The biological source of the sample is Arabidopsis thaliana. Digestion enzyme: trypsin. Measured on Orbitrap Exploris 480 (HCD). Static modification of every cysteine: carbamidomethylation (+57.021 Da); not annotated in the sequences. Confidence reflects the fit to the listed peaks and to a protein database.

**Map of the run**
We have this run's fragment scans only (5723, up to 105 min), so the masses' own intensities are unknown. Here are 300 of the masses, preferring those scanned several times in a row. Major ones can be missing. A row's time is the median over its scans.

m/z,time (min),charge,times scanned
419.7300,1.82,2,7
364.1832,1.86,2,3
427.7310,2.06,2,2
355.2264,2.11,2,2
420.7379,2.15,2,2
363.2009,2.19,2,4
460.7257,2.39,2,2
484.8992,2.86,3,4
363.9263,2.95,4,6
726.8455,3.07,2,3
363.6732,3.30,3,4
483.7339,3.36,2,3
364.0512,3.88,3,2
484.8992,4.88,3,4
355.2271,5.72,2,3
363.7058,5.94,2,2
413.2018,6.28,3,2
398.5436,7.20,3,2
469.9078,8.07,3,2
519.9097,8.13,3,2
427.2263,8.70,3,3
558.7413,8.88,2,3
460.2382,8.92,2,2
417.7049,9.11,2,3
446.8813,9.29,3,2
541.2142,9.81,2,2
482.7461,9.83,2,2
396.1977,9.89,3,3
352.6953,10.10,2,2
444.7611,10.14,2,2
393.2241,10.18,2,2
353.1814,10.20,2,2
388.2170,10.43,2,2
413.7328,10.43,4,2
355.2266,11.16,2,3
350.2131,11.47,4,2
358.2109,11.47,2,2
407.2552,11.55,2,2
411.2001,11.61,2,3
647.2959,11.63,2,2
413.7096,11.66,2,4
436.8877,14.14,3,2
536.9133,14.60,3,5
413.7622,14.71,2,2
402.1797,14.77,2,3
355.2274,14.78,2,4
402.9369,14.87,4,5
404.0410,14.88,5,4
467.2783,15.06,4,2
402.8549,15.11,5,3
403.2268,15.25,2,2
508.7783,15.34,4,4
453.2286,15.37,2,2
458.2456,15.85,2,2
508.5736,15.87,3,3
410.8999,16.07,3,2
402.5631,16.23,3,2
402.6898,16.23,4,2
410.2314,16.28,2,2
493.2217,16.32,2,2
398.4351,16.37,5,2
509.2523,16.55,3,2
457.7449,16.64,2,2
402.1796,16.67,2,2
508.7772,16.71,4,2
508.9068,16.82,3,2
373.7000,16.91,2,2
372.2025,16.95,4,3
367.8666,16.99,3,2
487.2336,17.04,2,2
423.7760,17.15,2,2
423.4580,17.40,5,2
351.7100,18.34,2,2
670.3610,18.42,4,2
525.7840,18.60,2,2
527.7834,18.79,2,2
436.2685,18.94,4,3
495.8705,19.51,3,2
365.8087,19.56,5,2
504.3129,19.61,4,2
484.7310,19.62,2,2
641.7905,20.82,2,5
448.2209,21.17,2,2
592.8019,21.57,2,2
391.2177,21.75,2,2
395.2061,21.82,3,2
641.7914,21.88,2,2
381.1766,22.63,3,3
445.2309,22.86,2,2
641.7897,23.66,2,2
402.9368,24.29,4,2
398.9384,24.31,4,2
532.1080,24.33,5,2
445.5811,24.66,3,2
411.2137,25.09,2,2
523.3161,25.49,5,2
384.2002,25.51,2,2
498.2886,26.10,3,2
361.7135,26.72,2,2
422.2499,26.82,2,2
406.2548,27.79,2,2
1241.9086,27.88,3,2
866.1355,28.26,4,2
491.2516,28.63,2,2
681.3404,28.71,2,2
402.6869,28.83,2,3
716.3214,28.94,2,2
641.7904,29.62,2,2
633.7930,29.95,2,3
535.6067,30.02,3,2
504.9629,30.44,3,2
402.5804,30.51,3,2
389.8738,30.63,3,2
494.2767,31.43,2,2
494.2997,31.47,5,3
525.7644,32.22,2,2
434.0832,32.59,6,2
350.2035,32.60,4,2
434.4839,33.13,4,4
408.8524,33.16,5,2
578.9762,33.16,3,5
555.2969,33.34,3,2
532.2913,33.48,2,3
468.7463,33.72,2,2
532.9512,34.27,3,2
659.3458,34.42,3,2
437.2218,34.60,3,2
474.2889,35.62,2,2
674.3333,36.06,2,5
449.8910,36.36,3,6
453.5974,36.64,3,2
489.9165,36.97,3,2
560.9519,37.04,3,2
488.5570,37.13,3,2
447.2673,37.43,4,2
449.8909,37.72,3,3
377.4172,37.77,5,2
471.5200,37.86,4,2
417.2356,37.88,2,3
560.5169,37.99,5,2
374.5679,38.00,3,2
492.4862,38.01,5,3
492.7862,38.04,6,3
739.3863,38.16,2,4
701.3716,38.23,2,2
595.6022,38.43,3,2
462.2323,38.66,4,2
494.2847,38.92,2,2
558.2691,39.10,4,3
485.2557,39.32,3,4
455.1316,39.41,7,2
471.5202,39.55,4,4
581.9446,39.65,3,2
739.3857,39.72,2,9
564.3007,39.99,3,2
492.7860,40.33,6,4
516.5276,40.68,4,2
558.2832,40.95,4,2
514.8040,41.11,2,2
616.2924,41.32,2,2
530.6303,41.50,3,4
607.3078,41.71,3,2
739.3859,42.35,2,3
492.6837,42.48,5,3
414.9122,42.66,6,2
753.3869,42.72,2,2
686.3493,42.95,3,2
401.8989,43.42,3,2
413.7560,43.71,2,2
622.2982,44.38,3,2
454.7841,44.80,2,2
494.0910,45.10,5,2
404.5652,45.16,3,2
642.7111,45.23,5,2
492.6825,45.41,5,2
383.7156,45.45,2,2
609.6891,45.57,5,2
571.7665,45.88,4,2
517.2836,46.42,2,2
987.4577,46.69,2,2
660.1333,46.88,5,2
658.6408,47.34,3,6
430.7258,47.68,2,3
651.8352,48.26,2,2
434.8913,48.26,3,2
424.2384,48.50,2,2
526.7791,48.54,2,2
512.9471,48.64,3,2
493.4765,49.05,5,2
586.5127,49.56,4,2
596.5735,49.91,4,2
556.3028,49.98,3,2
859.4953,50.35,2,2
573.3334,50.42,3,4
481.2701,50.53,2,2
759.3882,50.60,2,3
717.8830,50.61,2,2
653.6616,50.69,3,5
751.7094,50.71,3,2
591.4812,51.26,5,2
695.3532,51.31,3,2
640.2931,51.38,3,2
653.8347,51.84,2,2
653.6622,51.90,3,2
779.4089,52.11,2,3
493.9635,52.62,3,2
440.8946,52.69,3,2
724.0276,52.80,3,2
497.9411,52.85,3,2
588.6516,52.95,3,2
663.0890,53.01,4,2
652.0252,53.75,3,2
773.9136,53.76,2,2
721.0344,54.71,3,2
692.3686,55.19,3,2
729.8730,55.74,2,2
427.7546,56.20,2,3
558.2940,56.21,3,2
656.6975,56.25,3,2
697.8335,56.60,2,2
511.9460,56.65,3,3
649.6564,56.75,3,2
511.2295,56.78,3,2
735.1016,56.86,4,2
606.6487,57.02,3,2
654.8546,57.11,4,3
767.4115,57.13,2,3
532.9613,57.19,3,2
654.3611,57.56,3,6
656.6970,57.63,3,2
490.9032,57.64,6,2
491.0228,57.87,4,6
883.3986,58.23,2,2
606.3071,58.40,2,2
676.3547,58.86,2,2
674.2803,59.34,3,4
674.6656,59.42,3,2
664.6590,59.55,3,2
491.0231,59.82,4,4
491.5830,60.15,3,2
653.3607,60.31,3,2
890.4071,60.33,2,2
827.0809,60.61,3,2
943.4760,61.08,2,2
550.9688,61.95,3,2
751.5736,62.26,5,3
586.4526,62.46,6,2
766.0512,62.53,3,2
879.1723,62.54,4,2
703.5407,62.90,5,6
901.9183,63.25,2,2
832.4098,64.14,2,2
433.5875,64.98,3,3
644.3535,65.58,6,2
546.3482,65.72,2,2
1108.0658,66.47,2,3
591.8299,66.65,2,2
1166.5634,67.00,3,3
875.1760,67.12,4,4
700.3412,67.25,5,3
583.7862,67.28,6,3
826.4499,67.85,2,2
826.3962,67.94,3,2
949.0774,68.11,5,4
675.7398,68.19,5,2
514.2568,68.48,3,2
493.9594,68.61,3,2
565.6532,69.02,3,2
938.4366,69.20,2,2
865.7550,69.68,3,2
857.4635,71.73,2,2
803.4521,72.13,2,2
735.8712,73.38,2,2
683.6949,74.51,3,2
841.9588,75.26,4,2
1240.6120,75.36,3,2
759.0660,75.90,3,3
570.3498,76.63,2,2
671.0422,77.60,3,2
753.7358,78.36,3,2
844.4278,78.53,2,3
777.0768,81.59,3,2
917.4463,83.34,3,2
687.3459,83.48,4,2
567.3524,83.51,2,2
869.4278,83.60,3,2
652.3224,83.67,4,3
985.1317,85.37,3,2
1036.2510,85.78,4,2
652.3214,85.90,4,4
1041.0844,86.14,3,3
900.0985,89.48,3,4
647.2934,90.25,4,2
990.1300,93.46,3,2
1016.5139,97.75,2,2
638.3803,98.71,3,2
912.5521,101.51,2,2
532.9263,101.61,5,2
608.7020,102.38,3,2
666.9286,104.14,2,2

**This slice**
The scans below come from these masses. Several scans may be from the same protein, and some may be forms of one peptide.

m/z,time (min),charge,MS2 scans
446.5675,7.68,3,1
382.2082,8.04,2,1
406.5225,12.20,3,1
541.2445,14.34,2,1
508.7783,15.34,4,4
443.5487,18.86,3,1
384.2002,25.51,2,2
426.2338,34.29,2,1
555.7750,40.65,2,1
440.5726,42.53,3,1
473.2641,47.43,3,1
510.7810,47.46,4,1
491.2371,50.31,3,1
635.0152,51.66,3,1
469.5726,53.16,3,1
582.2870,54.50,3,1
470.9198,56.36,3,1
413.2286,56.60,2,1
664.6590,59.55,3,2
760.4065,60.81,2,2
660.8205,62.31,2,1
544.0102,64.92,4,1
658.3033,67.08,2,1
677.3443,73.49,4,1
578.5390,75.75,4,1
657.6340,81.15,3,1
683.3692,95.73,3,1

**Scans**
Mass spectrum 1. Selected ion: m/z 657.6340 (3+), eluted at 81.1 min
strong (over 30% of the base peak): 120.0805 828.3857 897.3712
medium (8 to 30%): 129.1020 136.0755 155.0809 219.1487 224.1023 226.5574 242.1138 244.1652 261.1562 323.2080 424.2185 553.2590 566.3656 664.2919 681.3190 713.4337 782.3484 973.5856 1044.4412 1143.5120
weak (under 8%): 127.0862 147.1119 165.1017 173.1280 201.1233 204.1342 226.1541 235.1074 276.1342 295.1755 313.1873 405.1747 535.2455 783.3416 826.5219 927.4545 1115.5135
Top hit: DFREYADFVFQEYGGK
P(correct): 99%
Alternatives: n/a
Source protein: Beta-glucosidase 23 (BGLU23, Q9SR37)
Fragment annotation:
120.08 imm. F
129.10 y1-H2O
136.08 imm. Y
147.11 y1
204.13 y2
235.11 a2
261.16 y3
276.13 internal FQ
405.17 internal FQE
424.22 y4
535.25 y5-H2O
553.26 y5
664.29 y6-NH3
681.32 y6
782.35 b6
828.39 y7
897.37 b7
927.45 y8
1044.44 b8
1115.51 a9
1143.51 b9

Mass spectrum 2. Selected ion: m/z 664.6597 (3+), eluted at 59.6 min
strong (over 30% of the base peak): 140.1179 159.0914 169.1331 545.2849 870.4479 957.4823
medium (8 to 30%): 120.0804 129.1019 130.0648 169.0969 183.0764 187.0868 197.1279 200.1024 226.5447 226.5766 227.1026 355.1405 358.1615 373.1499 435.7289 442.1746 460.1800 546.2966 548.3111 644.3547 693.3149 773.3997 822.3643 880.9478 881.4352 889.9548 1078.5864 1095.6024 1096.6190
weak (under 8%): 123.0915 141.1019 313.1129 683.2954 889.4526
Top hit: AQLDELKSDAVEAMESQK
P(correct): 60%
Alternatives: n/a
Source protein: Probable ATP synthase 24 kDa subunit, mitochondrial (At2g21870, Q9SJ12), if the peptide is right
Fragment annotation:
129.10 y1-H2O
183.08 b2-NH3
200.10 b2
693.31 y6
822.36 y7

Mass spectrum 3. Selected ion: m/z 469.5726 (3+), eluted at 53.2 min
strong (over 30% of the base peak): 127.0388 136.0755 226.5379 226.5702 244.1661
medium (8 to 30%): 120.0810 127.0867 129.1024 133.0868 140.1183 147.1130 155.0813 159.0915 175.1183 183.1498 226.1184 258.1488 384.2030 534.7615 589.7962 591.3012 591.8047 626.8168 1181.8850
Top hit: GPALWDIYCRR
P(correct): 99%
Alternatives: n/a
Source protein: Beta-glucosidase 23 (BGLU23, Q9SR37) (or a close relative)
Fragment annotation:
127.09 a2
136.08 imm. Y
155.08 b2
159.09 imm. W
175.12 y1
226.12 b3
384.20 y5++
534.76 y7++
591.30 y8++
591.80 y8++ M+1
626.82 y9++

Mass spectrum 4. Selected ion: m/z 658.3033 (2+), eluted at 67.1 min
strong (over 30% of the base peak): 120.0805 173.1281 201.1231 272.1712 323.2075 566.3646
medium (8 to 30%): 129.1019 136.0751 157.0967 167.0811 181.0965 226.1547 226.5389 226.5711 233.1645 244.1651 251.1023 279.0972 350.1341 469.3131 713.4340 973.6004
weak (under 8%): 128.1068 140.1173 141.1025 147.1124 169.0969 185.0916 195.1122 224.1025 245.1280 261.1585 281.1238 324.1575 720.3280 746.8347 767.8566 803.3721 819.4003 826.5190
Top hit: DYAFVEFGDPR
P(correct): 99%
Alternatives: n/a
Source protein: Serine/arginine-rich splicing factor RS2Z33 (RS2Z33, Q8VYA5)
Fragment annotation:
120.08 imm. F
136.08 imm. Y
251.10 a2
272.17 y2
279.10 b2
350.13 b3
720.33 y6
819.40 y7

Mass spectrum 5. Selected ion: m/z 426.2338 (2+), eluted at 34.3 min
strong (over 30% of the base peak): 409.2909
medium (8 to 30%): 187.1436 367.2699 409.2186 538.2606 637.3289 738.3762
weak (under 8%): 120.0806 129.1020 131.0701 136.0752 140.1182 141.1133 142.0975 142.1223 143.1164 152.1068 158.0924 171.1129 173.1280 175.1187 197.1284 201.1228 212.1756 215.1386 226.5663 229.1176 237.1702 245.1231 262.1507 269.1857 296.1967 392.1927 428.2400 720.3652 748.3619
Top hit: ITVEFSR
P(correct): 99%
Alternatives: n/a
Source protein: Serine/arginine-rich splicing factor RS2Z33 (RS2Z33, Q8VYA5)
Fragment annotation:
120.08 imm. F
158.09 y1-NH3
175.12 y1
187.14 a2
197.13 b2-H2O
215.14 b2
245.12 y2-NH3
262.15 y2
296.20 b3-H2O
392.19 y3-NH3
409.22 y3
538.26 y4
637.33 y5
720.37 y6-H2O
738.38 y6

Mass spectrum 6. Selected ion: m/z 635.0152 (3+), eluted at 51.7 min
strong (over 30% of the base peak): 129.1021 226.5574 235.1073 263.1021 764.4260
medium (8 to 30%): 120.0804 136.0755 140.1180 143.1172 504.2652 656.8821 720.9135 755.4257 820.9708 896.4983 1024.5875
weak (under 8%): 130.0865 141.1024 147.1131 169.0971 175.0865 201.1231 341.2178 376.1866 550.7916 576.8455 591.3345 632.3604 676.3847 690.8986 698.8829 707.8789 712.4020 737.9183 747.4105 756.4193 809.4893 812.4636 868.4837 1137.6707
Top hit: DFLSQGVRPSALKKDEL
P(correct): 90%
Alternatives: n/a
Source protein: Beta-glucosidase 23 (BGLU23, Q9SR37)
Fragment annotation:
120.08 imm. F
201.12 internal LS
235.11 a2
263.10 b2
376.19 b3
504.27 y4
632.36 y5
656.88 y12++
712.40 y13-NH3++
720.91 y13++
755.43 b14-H2O++
812.46 y15-NH3++
820.97 y15++

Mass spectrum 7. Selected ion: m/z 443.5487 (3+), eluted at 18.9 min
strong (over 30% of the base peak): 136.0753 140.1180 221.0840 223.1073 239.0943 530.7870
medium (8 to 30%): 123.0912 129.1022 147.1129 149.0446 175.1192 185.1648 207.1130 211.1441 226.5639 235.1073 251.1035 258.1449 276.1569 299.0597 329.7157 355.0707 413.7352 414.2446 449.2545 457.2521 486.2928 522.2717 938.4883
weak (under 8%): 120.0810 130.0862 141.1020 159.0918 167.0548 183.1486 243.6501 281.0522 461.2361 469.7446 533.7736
Top hit: DFDSRGPPPGAGR
P(correct): 90%
Alternatives: n/a
Source protein: Serine/arginine-rich splicing factor RS2Z33 (RS2Z33, Q8VYA5)
Fragment annotation:
120.08 imm. F
175.12 y1
235.11 a2
457.25 y5
533.77 y11++

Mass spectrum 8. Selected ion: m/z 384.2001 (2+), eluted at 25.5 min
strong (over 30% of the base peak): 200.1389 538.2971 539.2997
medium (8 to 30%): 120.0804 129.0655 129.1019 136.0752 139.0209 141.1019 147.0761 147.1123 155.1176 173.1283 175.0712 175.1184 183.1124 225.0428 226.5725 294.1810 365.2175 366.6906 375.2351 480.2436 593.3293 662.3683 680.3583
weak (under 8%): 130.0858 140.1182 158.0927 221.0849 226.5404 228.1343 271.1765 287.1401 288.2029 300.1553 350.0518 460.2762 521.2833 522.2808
Top hit: SSLDAFK
P(correct): 99%
Alternatives: n/a
Source protein: ADP,ATP carrier protein 1, mitochondrial (AAC1, P31167)
Fragment annotation:
120.08 imm. F
129.10 y1-H2O
130.09 y1-NH3
147.08 a2
147.11 y1
175.07 b2
294.18 y2
365.22 y3
480.24 y4
593.33 y5
680.36 y6

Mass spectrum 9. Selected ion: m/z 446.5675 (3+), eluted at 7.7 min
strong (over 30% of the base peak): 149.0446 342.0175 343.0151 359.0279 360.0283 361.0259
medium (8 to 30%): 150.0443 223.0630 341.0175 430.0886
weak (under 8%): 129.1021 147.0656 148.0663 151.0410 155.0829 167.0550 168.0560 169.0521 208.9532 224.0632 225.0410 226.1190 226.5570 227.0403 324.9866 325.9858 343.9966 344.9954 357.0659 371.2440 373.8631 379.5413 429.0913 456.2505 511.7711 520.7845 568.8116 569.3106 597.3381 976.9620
Top hit: none found

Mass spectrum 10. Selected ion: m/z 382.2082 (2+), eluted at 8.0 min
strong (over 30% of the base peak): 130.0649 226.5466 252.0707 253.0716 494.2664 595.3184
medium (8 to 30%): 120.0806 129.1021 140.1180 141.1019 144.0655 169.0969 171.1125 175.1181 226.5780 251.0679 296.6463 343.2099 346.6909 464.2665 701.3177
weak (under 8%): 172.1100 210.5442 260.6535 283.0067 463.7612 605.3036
Top hit: APTGYVR
P(correct): 95%
Alternatives: n/a
Source protein: Heavy metal-associated isoprenylated plant protein 25 (HIPP25, O49613)
Fragment annotation:
141.10 a2
169.10 b2
175.12 y1
346.69 y6++
494.27 y4
595.32 y5

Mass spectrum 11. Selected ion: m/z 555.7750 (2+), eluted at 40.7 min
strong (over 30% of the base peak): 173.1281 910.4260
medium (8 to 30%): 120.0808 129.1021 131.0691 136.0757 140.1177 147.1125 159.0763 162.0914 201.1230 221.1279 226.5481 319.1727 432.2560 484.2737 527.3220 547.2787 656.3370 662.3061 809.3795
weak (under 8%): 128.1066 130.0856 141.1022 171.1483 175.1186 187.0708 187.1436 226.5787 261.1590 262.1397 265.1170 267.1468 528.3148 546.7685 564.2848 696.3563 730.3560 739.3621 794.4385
Top hit: TVTFDDLGSR
P(correct): 99%
Alternatives: n/a
Source protein: Phospho-2-dehydro-3-deoxyheptonate aldolase (At1g22410, Q9SK84)
Fragment annotation:
120.08 imm. F
173.13 a2
175.12 y1
201.12 b2
319.17 y3
432.26 y4
546.77 p-H2O++
547.28 y5
662.31 y6
809.38 y7
910.43 y8

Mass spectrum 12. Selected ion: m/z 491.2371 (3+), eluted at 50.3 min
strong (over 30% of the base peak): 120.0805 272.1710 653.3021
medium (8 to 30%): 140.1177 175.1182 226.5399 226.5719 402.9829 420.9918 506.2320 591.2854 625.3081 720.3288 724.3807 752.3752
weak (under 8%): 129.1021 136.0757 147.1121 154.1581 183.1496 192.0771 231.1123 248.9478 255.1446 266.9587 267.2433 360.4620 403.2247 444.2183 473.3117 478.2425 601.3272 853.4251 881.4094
Compared with scan 4, the neutral mass is about 156.10 Da heavier. The peaks in common include that scan's y2 and y6. Shifted by that mass: that scan's b3 to 506.23 (b4 here).
Top hit: RDYAFVEFGDPR
P(correct): 99%
Alternatives: n/a
Source protein: Serine/arginine-rich splicing factor RS2Z33 (RS2Z33, Q8VYA5)
Fragment annotation:
120.08 imm. F
136.08 imm. Y
175.12 y1
255.14 y2-NH3
272.17 y2
444.22 y4
478.24 a4
506.23 b4
591.29 y5
625.31 a5
653.30 b5
720.33 y6
752.38 b6
881.41 b7

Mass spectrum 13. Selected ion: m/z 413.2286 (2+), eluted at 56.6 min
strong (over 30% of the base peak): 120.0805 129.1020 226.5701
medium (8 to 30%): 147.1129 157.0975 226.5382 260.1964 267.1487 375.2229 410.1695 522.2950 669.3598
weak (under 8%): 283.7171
Top hit: GVFFDIK
P(correct): 99%
Alternatives: n/a
Source protein: Probable ATP synthase 24 kDa subunit, mitochondrial (At2g21870, Q9SJ12)
Fragment annotation:
120.08 imm. F
129.10 a2
147.11 y1
157.10 b2
260.20 y2
375.22 y3
410.17 internal FFD
522.30 y4
669.36 y5

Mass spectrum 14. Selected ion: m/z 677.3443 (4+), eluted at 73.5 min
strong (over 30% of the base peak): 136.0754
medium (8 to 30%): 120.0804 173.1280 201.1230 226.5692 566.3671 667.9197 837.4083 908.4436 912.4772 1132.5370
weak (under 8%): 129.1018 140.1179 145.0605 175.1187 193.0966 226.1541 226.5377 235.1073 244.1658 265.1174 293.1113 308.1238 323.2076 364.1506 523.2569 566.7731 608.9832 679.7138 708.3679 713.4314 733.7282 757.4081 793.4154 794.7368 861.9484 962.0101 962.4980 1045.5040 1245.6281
Top hit: SGYEAYLVTHNLLISHAEAVEAYR
P(correct): 99%
Alternatives: n/a
Source protein: Beta-glucosidase 23 (BGLU23, Q9SR37)
Fragment annotation:
136.08 imm. Y
145.06 b2
173.13 internal VT-CO
175.12 y1
201.12 internal VT
235.11 internal AY
265.12 internal YE-CO
293.11 internal YE
308.12 b3
364.15 internal YEA
523.26 y9++
566.77 y10++
708.37 y6
733.73 y19+++
757.41 y20+++
793.42 y14++
837.41 y7
861.95 y15++
908.44 y8
912.48 y16++
962.01 y17++
1045.50 y9
1132.54 y10
1245.63 y11

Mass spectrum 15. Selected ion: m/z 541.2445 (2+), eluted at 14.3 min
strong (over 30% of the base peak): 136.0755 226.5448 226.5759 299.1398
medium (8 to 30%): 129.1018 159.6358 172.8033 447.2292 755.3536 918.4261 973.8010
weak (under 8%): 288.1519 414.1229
Top hit: YYEYSTQK
P(correct): 85%
Alternatives: n/a
Source protein: Coatomer subunit alpha-2 (At2g21390, Q9SJT9)
Fragment annotation:
129.10 y1-H2O
136.08 imm. Y
299.14 a2
755.35 y6
918.43 y7

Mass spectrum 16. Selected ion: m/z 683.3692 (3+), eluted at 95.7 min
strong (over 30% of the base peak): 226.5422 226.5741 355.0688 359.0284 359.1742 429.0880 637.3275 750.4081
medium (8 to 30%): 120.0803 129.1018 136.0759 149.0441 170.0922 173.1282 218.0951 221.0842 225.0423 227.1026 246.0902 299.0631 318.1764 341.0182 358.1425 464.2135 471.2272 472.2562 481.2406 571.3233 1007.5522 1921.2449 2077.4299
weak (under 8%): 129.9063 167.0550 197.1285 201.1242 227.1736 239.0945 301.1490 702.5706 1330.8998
Top hit: NMIIVPEMIGSIIGVYNGK
P(correct): 99%
Alternatives: n/a
Source protein: Small ribosomal subunit protein uS19u (RPS15A, Q08112) (or a close relative)
Fragment annotation:
129.10 y1-H2O
136.08 imm. Y
218.10 a2
246.09 b2
301.15 y3-NH3
318.18 y3
358.14 internal PEM
359.17 b3
464.21 y4-NH3
471.23 internal PEMI
472.26 b4
481.24 y4
571.32 b5
637.33 y6
750.41 y7
1007.55 y10

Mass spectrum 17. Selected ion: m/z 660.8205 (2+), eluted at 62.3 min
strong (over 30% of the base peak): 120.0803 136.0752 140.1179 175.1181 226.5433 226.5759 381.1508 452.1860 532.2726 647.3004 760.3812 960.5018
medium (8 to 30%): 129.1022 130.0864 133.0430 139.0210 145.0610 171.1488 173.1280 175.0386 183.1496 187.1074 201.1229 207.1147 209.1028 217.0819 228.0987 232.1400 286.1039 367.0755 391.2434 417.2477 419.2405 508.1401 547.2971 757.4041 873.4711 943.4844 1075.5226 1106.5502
Top hit: GSTDSILDDLER
P(correct): 99%
Alternatives: n/a
Source protein: T-complex protein 1 subunit theta (CCT8, Q94K05)
Fragment annotation:
145.06 b2
175.12 y1
228.10 b3-H2O
417.25 y3
532.27 y4
647.30 y5
760.38 y6
873.47 y7
943.48 y8-NH3
960.50 y8
1075.52 y9

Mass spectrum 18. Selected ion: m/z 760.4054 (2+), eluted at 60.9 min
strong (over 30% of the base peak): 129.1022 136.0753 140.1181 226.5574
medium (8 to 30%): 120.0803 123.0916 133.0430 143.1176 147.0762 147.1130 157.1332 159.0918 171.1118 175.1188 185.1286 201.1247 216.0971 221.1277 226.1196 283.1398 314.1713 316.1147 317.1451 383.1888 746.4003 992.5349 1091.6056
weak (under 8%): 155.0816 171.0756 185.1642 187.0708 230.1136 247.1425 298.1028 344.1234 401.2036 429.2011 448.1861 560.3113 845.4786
Top hit: EADIVFVSVNTPTK
P(correct): 99%
Alternatives: n/a
Source protein: UDP-glucose 6-dehydrogenase 2 (UGD2, Q9LIA8) (or a close relative)
Fragment annotation:
120.08 imm. F
129.10 y1-H2O
147.11 y1
298.10 b3-H2O
316.11 b3
401.20 a4
429.20 b4
560.31 y5
746.40 y7
845.48 y8
992.53 y9
1091.61 y10

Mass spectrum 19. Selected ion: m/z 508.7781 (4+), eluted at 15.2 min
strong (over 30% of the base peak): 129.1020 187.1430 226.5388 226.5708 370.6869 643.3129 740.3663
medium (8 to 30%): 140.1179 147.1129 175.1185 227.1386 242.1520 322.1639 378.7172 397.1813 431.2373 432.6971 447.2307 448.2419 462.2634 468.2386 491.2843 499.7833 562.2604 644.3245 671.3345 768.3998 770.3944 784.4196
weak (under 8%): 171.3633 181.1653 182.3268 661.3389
Top hit: no peptide assigned

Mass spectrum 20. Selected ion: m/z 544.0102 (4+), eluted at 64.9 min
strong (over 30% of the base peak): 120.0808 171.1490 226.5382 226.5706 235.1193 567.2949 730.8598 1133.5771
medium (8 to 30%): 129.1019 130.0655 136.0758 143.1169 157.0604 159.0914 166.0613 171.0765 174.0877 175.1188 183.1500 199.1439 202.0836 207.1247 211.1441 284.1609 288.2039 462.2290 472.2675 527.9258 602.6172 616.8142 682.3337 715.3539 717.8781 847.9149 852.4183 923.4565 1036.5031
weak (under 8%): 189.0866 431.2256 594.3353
Top hit: NSFEPHPMMAEAWEALRR with an M+1 precursor
P(correct): 90%
Alternatives: n/a
Source protein: Alkaline/neutral invertase CINV1 (CINV1, Q9LQF2)
Fragment annotation:
120.08 imm. F
159.09 imm. W
174.09 a2
175.12 y1
202.08 b2
616.81 y10++
682.33 y11++
730.86 y12++
847.91 y14++

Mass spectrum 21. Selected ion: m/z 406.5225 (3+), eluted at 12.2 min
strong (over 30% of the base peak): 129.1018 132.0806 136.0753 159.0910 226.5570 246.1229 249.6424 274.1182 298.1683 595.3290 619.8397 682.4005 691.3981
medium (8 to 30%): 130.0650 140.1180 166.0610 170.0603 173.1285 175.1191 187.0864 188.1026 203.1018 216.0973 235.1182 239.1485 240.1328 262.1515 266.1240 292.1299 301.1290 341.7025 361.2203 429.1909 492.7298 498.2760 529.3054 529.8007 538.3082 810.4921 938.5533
Top hit: NTEYDPHVSR
P(correct): 99%
Alternatives: n/a
Source protein: Heavy metal-associated isoprenylated plant protein 25 (HIPP25, O49613)
Fragment annotation:
136.08 imm. Y
175.12 y1
188.10 a2
216.10 b2
249.64 y4++
262.15 y2
298.17 y5++
361.22 y3
492.73 y8-H2O++
498.28 y4
595.33 y5

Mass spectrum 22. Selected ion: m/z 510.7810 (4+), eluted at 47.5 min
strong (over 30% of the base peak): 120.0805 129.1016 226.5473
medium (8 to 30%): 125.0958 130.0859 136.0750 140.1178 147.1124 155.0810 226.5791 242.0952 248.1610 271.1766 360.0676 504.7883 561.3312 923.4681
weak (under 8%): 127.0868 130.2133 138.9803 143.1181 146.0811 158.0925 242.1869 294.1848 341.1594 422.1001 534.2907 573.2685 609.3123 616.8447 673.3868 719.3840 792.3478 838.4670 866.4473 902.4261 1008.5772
Top hit: LKEYANAEIGLDKYAITK
P(correct): 90%
Alternatives: n/a
Source protein: T-complex protein 1 subunit theta (CCT8, Q94K05)
Fragment annotation:
129.10 y1-H2O
130.09 y1-NH3
136.08 imm. Y
147.11 y1
242.19 b2
248.16 y2
504.79 y9++
534.29 b4
561.33 y10++
616.84 y11-H2O++
719.38 b6
838.47 y7
902.43 b8-NH3
1008.58 y9

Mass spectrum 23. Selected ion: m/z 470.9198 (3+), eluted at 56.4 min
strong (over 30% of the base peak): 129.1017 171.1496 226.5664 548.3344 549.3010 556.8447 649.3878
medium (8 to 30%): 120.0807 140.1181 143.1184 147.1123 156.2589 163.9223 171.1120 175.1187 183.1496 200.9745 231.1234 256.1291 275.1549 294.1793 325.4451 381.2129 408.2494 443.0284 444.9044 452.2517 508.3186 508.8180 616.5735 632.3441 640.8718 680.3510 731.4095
Top hit: FKLGEGVMPASFK
P(correct): 99%
Alternatives: n/a
Source protein: Alkaline/neutral invertase CINV1 (CINV1, Q9LQF2) (or a close relative)
Fragment annotation:
120.08 imm. F
129.10 y1-H2O
147.11 y1
256.13 internal PAS
275.15 y5++
294.18 y2
381.21 y3
452.25 y4
549.30 y5
632.34 b6
680.35 y6
731.41 b7

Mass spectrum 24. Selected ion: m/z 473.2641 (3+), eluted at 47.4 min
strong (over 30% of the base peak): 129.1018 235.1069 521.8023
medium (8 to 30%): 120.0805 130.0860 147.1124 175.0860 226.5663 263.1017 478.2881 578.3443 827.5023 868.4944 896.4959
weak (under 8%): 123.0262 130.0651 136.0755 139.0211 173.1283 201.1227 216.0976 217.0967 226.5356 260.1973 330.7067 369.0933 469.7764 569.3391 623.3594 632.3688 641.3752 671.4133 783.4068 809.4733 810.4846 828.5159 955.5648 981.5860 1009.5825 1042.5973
Against scan 6, this peptide measures about 485.25 Da lighter. Shared peaks include that scan's b2. Moved by the same mass, divided by the ion's charge: scan 6's y5 to 147.11 (y1 here), y13++ to 478.29 (y9++ here), y15++ to 578.34 (y11++ here).
Top hit: DFLSQGVRPSALK
P(correct): 99%
Alternatives: n/a
Source protein: Beta-glucosidase 23 (BGLU23, Q9SR37)
Fragment annotation:
120.08 imm. F
129.10 y1-H2O
130.09 y1-NH3
147.11 y1
201.12 y4-NH3++
216.10 internal SQ
235.11 a2
260.20 y2
263.10 b2
469.78 y9-NH3++
478.29 y9++
521.80 y10++
569.34 y11-H2O++
578.34 y11++
671.41 y6
810.48 y8-NH3
827.50 y8
955.56 y9
1042.60 y10

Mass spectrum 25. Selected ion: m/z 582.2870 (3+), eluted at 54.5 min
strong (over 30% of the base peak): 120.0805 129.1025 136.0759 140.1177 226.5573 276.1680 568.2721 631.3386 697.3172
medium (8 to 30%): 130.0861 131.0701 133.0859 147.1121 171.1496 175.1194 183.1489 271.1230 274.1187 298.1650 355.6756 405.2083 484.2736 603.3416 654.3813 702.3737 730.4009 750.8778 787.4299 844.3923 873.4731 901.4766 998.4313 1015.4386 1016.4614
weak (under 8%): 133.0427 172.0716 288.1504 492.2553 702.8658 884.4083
Top hit: MRPVFVGNFEYETR
P(correct): 99%
Alternatives: n/a
Source protein: Serine/arginine-rich splicing factor RS31 (RS31, P92964)
Fragment annotation:
120.08 imm. F
136.08 imm. Y
172.07 internal GN
175.12 y1
271.12 b2-NH3
276.17 y2
288.15 b2
405.21 y3
484.27 b4
568.27 y4
603.34 a5
631.34 b5
697.32 y5
730.40 b6
787.43 b7
844.39 y6
873.47 a8
901.48 b8
998.43 y8-NH3
1015.44 y8

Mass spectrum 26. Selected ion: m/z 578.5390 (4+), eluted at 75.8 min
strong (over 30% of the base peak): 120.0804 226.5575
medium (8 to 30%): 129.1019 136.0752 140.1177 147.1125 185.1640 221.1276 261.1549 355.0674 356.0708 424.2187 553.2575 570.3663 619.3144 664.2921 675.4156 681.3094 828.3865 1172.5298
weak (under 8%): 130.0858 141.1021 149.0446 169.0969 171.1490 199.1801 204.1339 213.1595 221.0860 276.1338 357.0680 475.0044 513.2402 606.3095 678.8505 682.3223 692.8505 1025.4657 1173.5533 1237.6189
Compared with scan 1, the neutral mass is about 340.25 Da heavier. Shared peaks include that scan's y1, y2, y3, y4, y5 and y7. Shifted by that mass: that scan's b7 to 1237.62 (b10 here).
Top hit: IVKDFREYADFVFQEYGGK
P(correct): 99%
Alternatives: n/a
Source protein: Beta-glucosidase 23 (BGLU23, Q9SR37)
Fragment annotation:
120.08 imm. F
129.10 y1-H2O
130.09 y1-NH3
136.08 imm. Y
147.11 y1
185.16 a2
204.13 y2
213.16 b2
261.15 y3
276.13 internal FQ
424.22 y4
553.26 y5
619.31 b10++
664.29 y6-NH3
692.85 b11++
828.39 y7
1172.53 y10-NH3
1237.62 b10

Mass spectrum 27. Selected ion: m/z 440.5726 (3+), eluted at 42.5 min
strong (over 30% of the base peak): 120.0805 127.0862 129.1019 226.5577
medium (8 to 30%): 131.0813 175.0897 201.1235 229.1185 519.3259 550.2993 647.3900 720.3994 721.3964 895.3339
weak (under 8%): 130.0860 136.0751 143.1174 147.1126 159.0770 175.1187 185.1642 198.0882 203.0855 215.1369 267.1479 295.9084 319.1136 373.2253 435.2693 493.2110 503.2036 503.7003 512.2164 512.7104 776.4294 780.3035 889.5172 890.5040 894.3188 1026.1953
Top hit: AMVELEGAPFKK
P(correct): 99%
Alternatives: n/a
Source protein: Pyrophosphate--fructose 6-phosphate 1-phosphotransferase subunit beta 1 (PFP-BETA1, Q8W4M5) (or a close relative)
Fragment annotation:
120.08 imm. F
129.10 y1-H2O
130.09 y1-NH3
147.11 y1
175.09 a2
203.09 b2
373.23 internal PFK
519.33 y4
647.39 y6
776.43 y7
889.52 y8

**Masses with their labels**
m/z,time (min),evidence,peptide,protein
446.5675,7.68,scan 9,unlabelled,-
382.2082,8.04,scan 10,APTGYVR,HIPP25
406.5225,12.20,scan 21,NTEYDPHVSR,HIPP25
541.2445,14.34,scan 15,YYEYSTQK,At2g21390
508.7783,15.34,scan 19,unlabelled,-
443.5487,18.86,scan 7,DFDSRGPPPGAGR,RS2Z33
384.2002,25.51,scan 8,SSLDAFK,AAC1
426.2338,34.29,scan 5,ITVEFSR,RS2Z33
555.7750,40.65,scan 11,TVTFDDLGSR,Phospho-2-dehydro-3-deoxyheptonate aldolase (Q9SK84)
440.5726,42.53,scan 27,AMVELEGAPFKK,PFP-BETA1 (or a close relative)
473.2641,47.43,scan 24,DFLSQGVRPSALK,BGLU23
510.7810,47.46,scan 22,LKEYANAEIGLDKYAITK,CCT8
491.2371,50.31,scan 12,RDYAFVEFGDPR,RS2Z33
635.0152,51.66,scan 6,DFLSQGVRPSALKKDEL,BGLU23
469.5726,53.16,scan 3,GPALWDIYCRR,BGLU23 (or a close relative)
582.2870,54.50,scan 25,MRPVFVGNFEYETR,RS31
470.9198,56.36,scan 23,FKLGEGVMPASFK,CINV1 (or a close relative)
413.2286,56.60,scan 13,GVFFDIK,At2g21870
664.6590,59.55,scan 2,AQLDELKSDAVEAMESQK (uncertain),"At2g21870, if the peptide is right"
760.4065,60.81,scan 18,EADIVFVSVNTPTK,UGD2 (or a close relative)
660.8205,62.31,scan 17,GSTDSILDDLER,CCT8
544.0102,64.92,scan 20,NSFEPHPMMAEAWEALRR with an M+1 precursor,CINV1
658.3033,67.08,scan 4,DYAFVEFGDPR,RS2Z33
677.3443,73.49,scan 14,SGYEAYLVTHNLLISHAEAVEAYR,BGLU23
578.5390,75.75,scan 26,IVKDFREYADFVFQEYGGK,BGLU23
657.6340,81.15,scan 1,DFREYADFVFQEYGGK,BGLU23
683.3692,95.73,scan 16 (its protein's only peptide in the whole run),NMIIVPEMIGSIIGVYNGK,RPS15A (or a close relative) (rests on one peptide)

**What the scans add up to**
- Scans 1, 3, 6, 14, 24 and 26: 6 peptides of Beta-glucosidase 23 (BGLU23, Q9SR37). These scans cover residues 65-75, 176-194, 235-258 and 508-524 of its 524 residues. 1 of the peptides could also come from a close relative.
- Scans 4, 5, 7 and 12: 4 peptides of Serine/arginine-rich splicing factor RS2Z33 (RS2Z33, Q8VYA5). These scans cover residues 44-55, 74-80 and 88-100 of its 290 residues.
- Scans 10 and 21: 2 peptides of Heavy metal-associated isoprenylated plant protein 25 (HIPP25, O49613). These scans cover residues 111-127 of its 153 residues.
- Scans 17 and 22: 2 peptides of T-complex protein 1 subunit theta (CCT8, Q94K05). These scans cover residues 382-393 and 426-443 of its 549 residues.
- Scans 20 and 23: 2 peptides of Alkaline/neutral invertase CINV1 (CINV1, Q9LQF2). These scans cover residues 77-94 and 164-176 of its 551 residues. 1 of the peptides could also come from a close relative.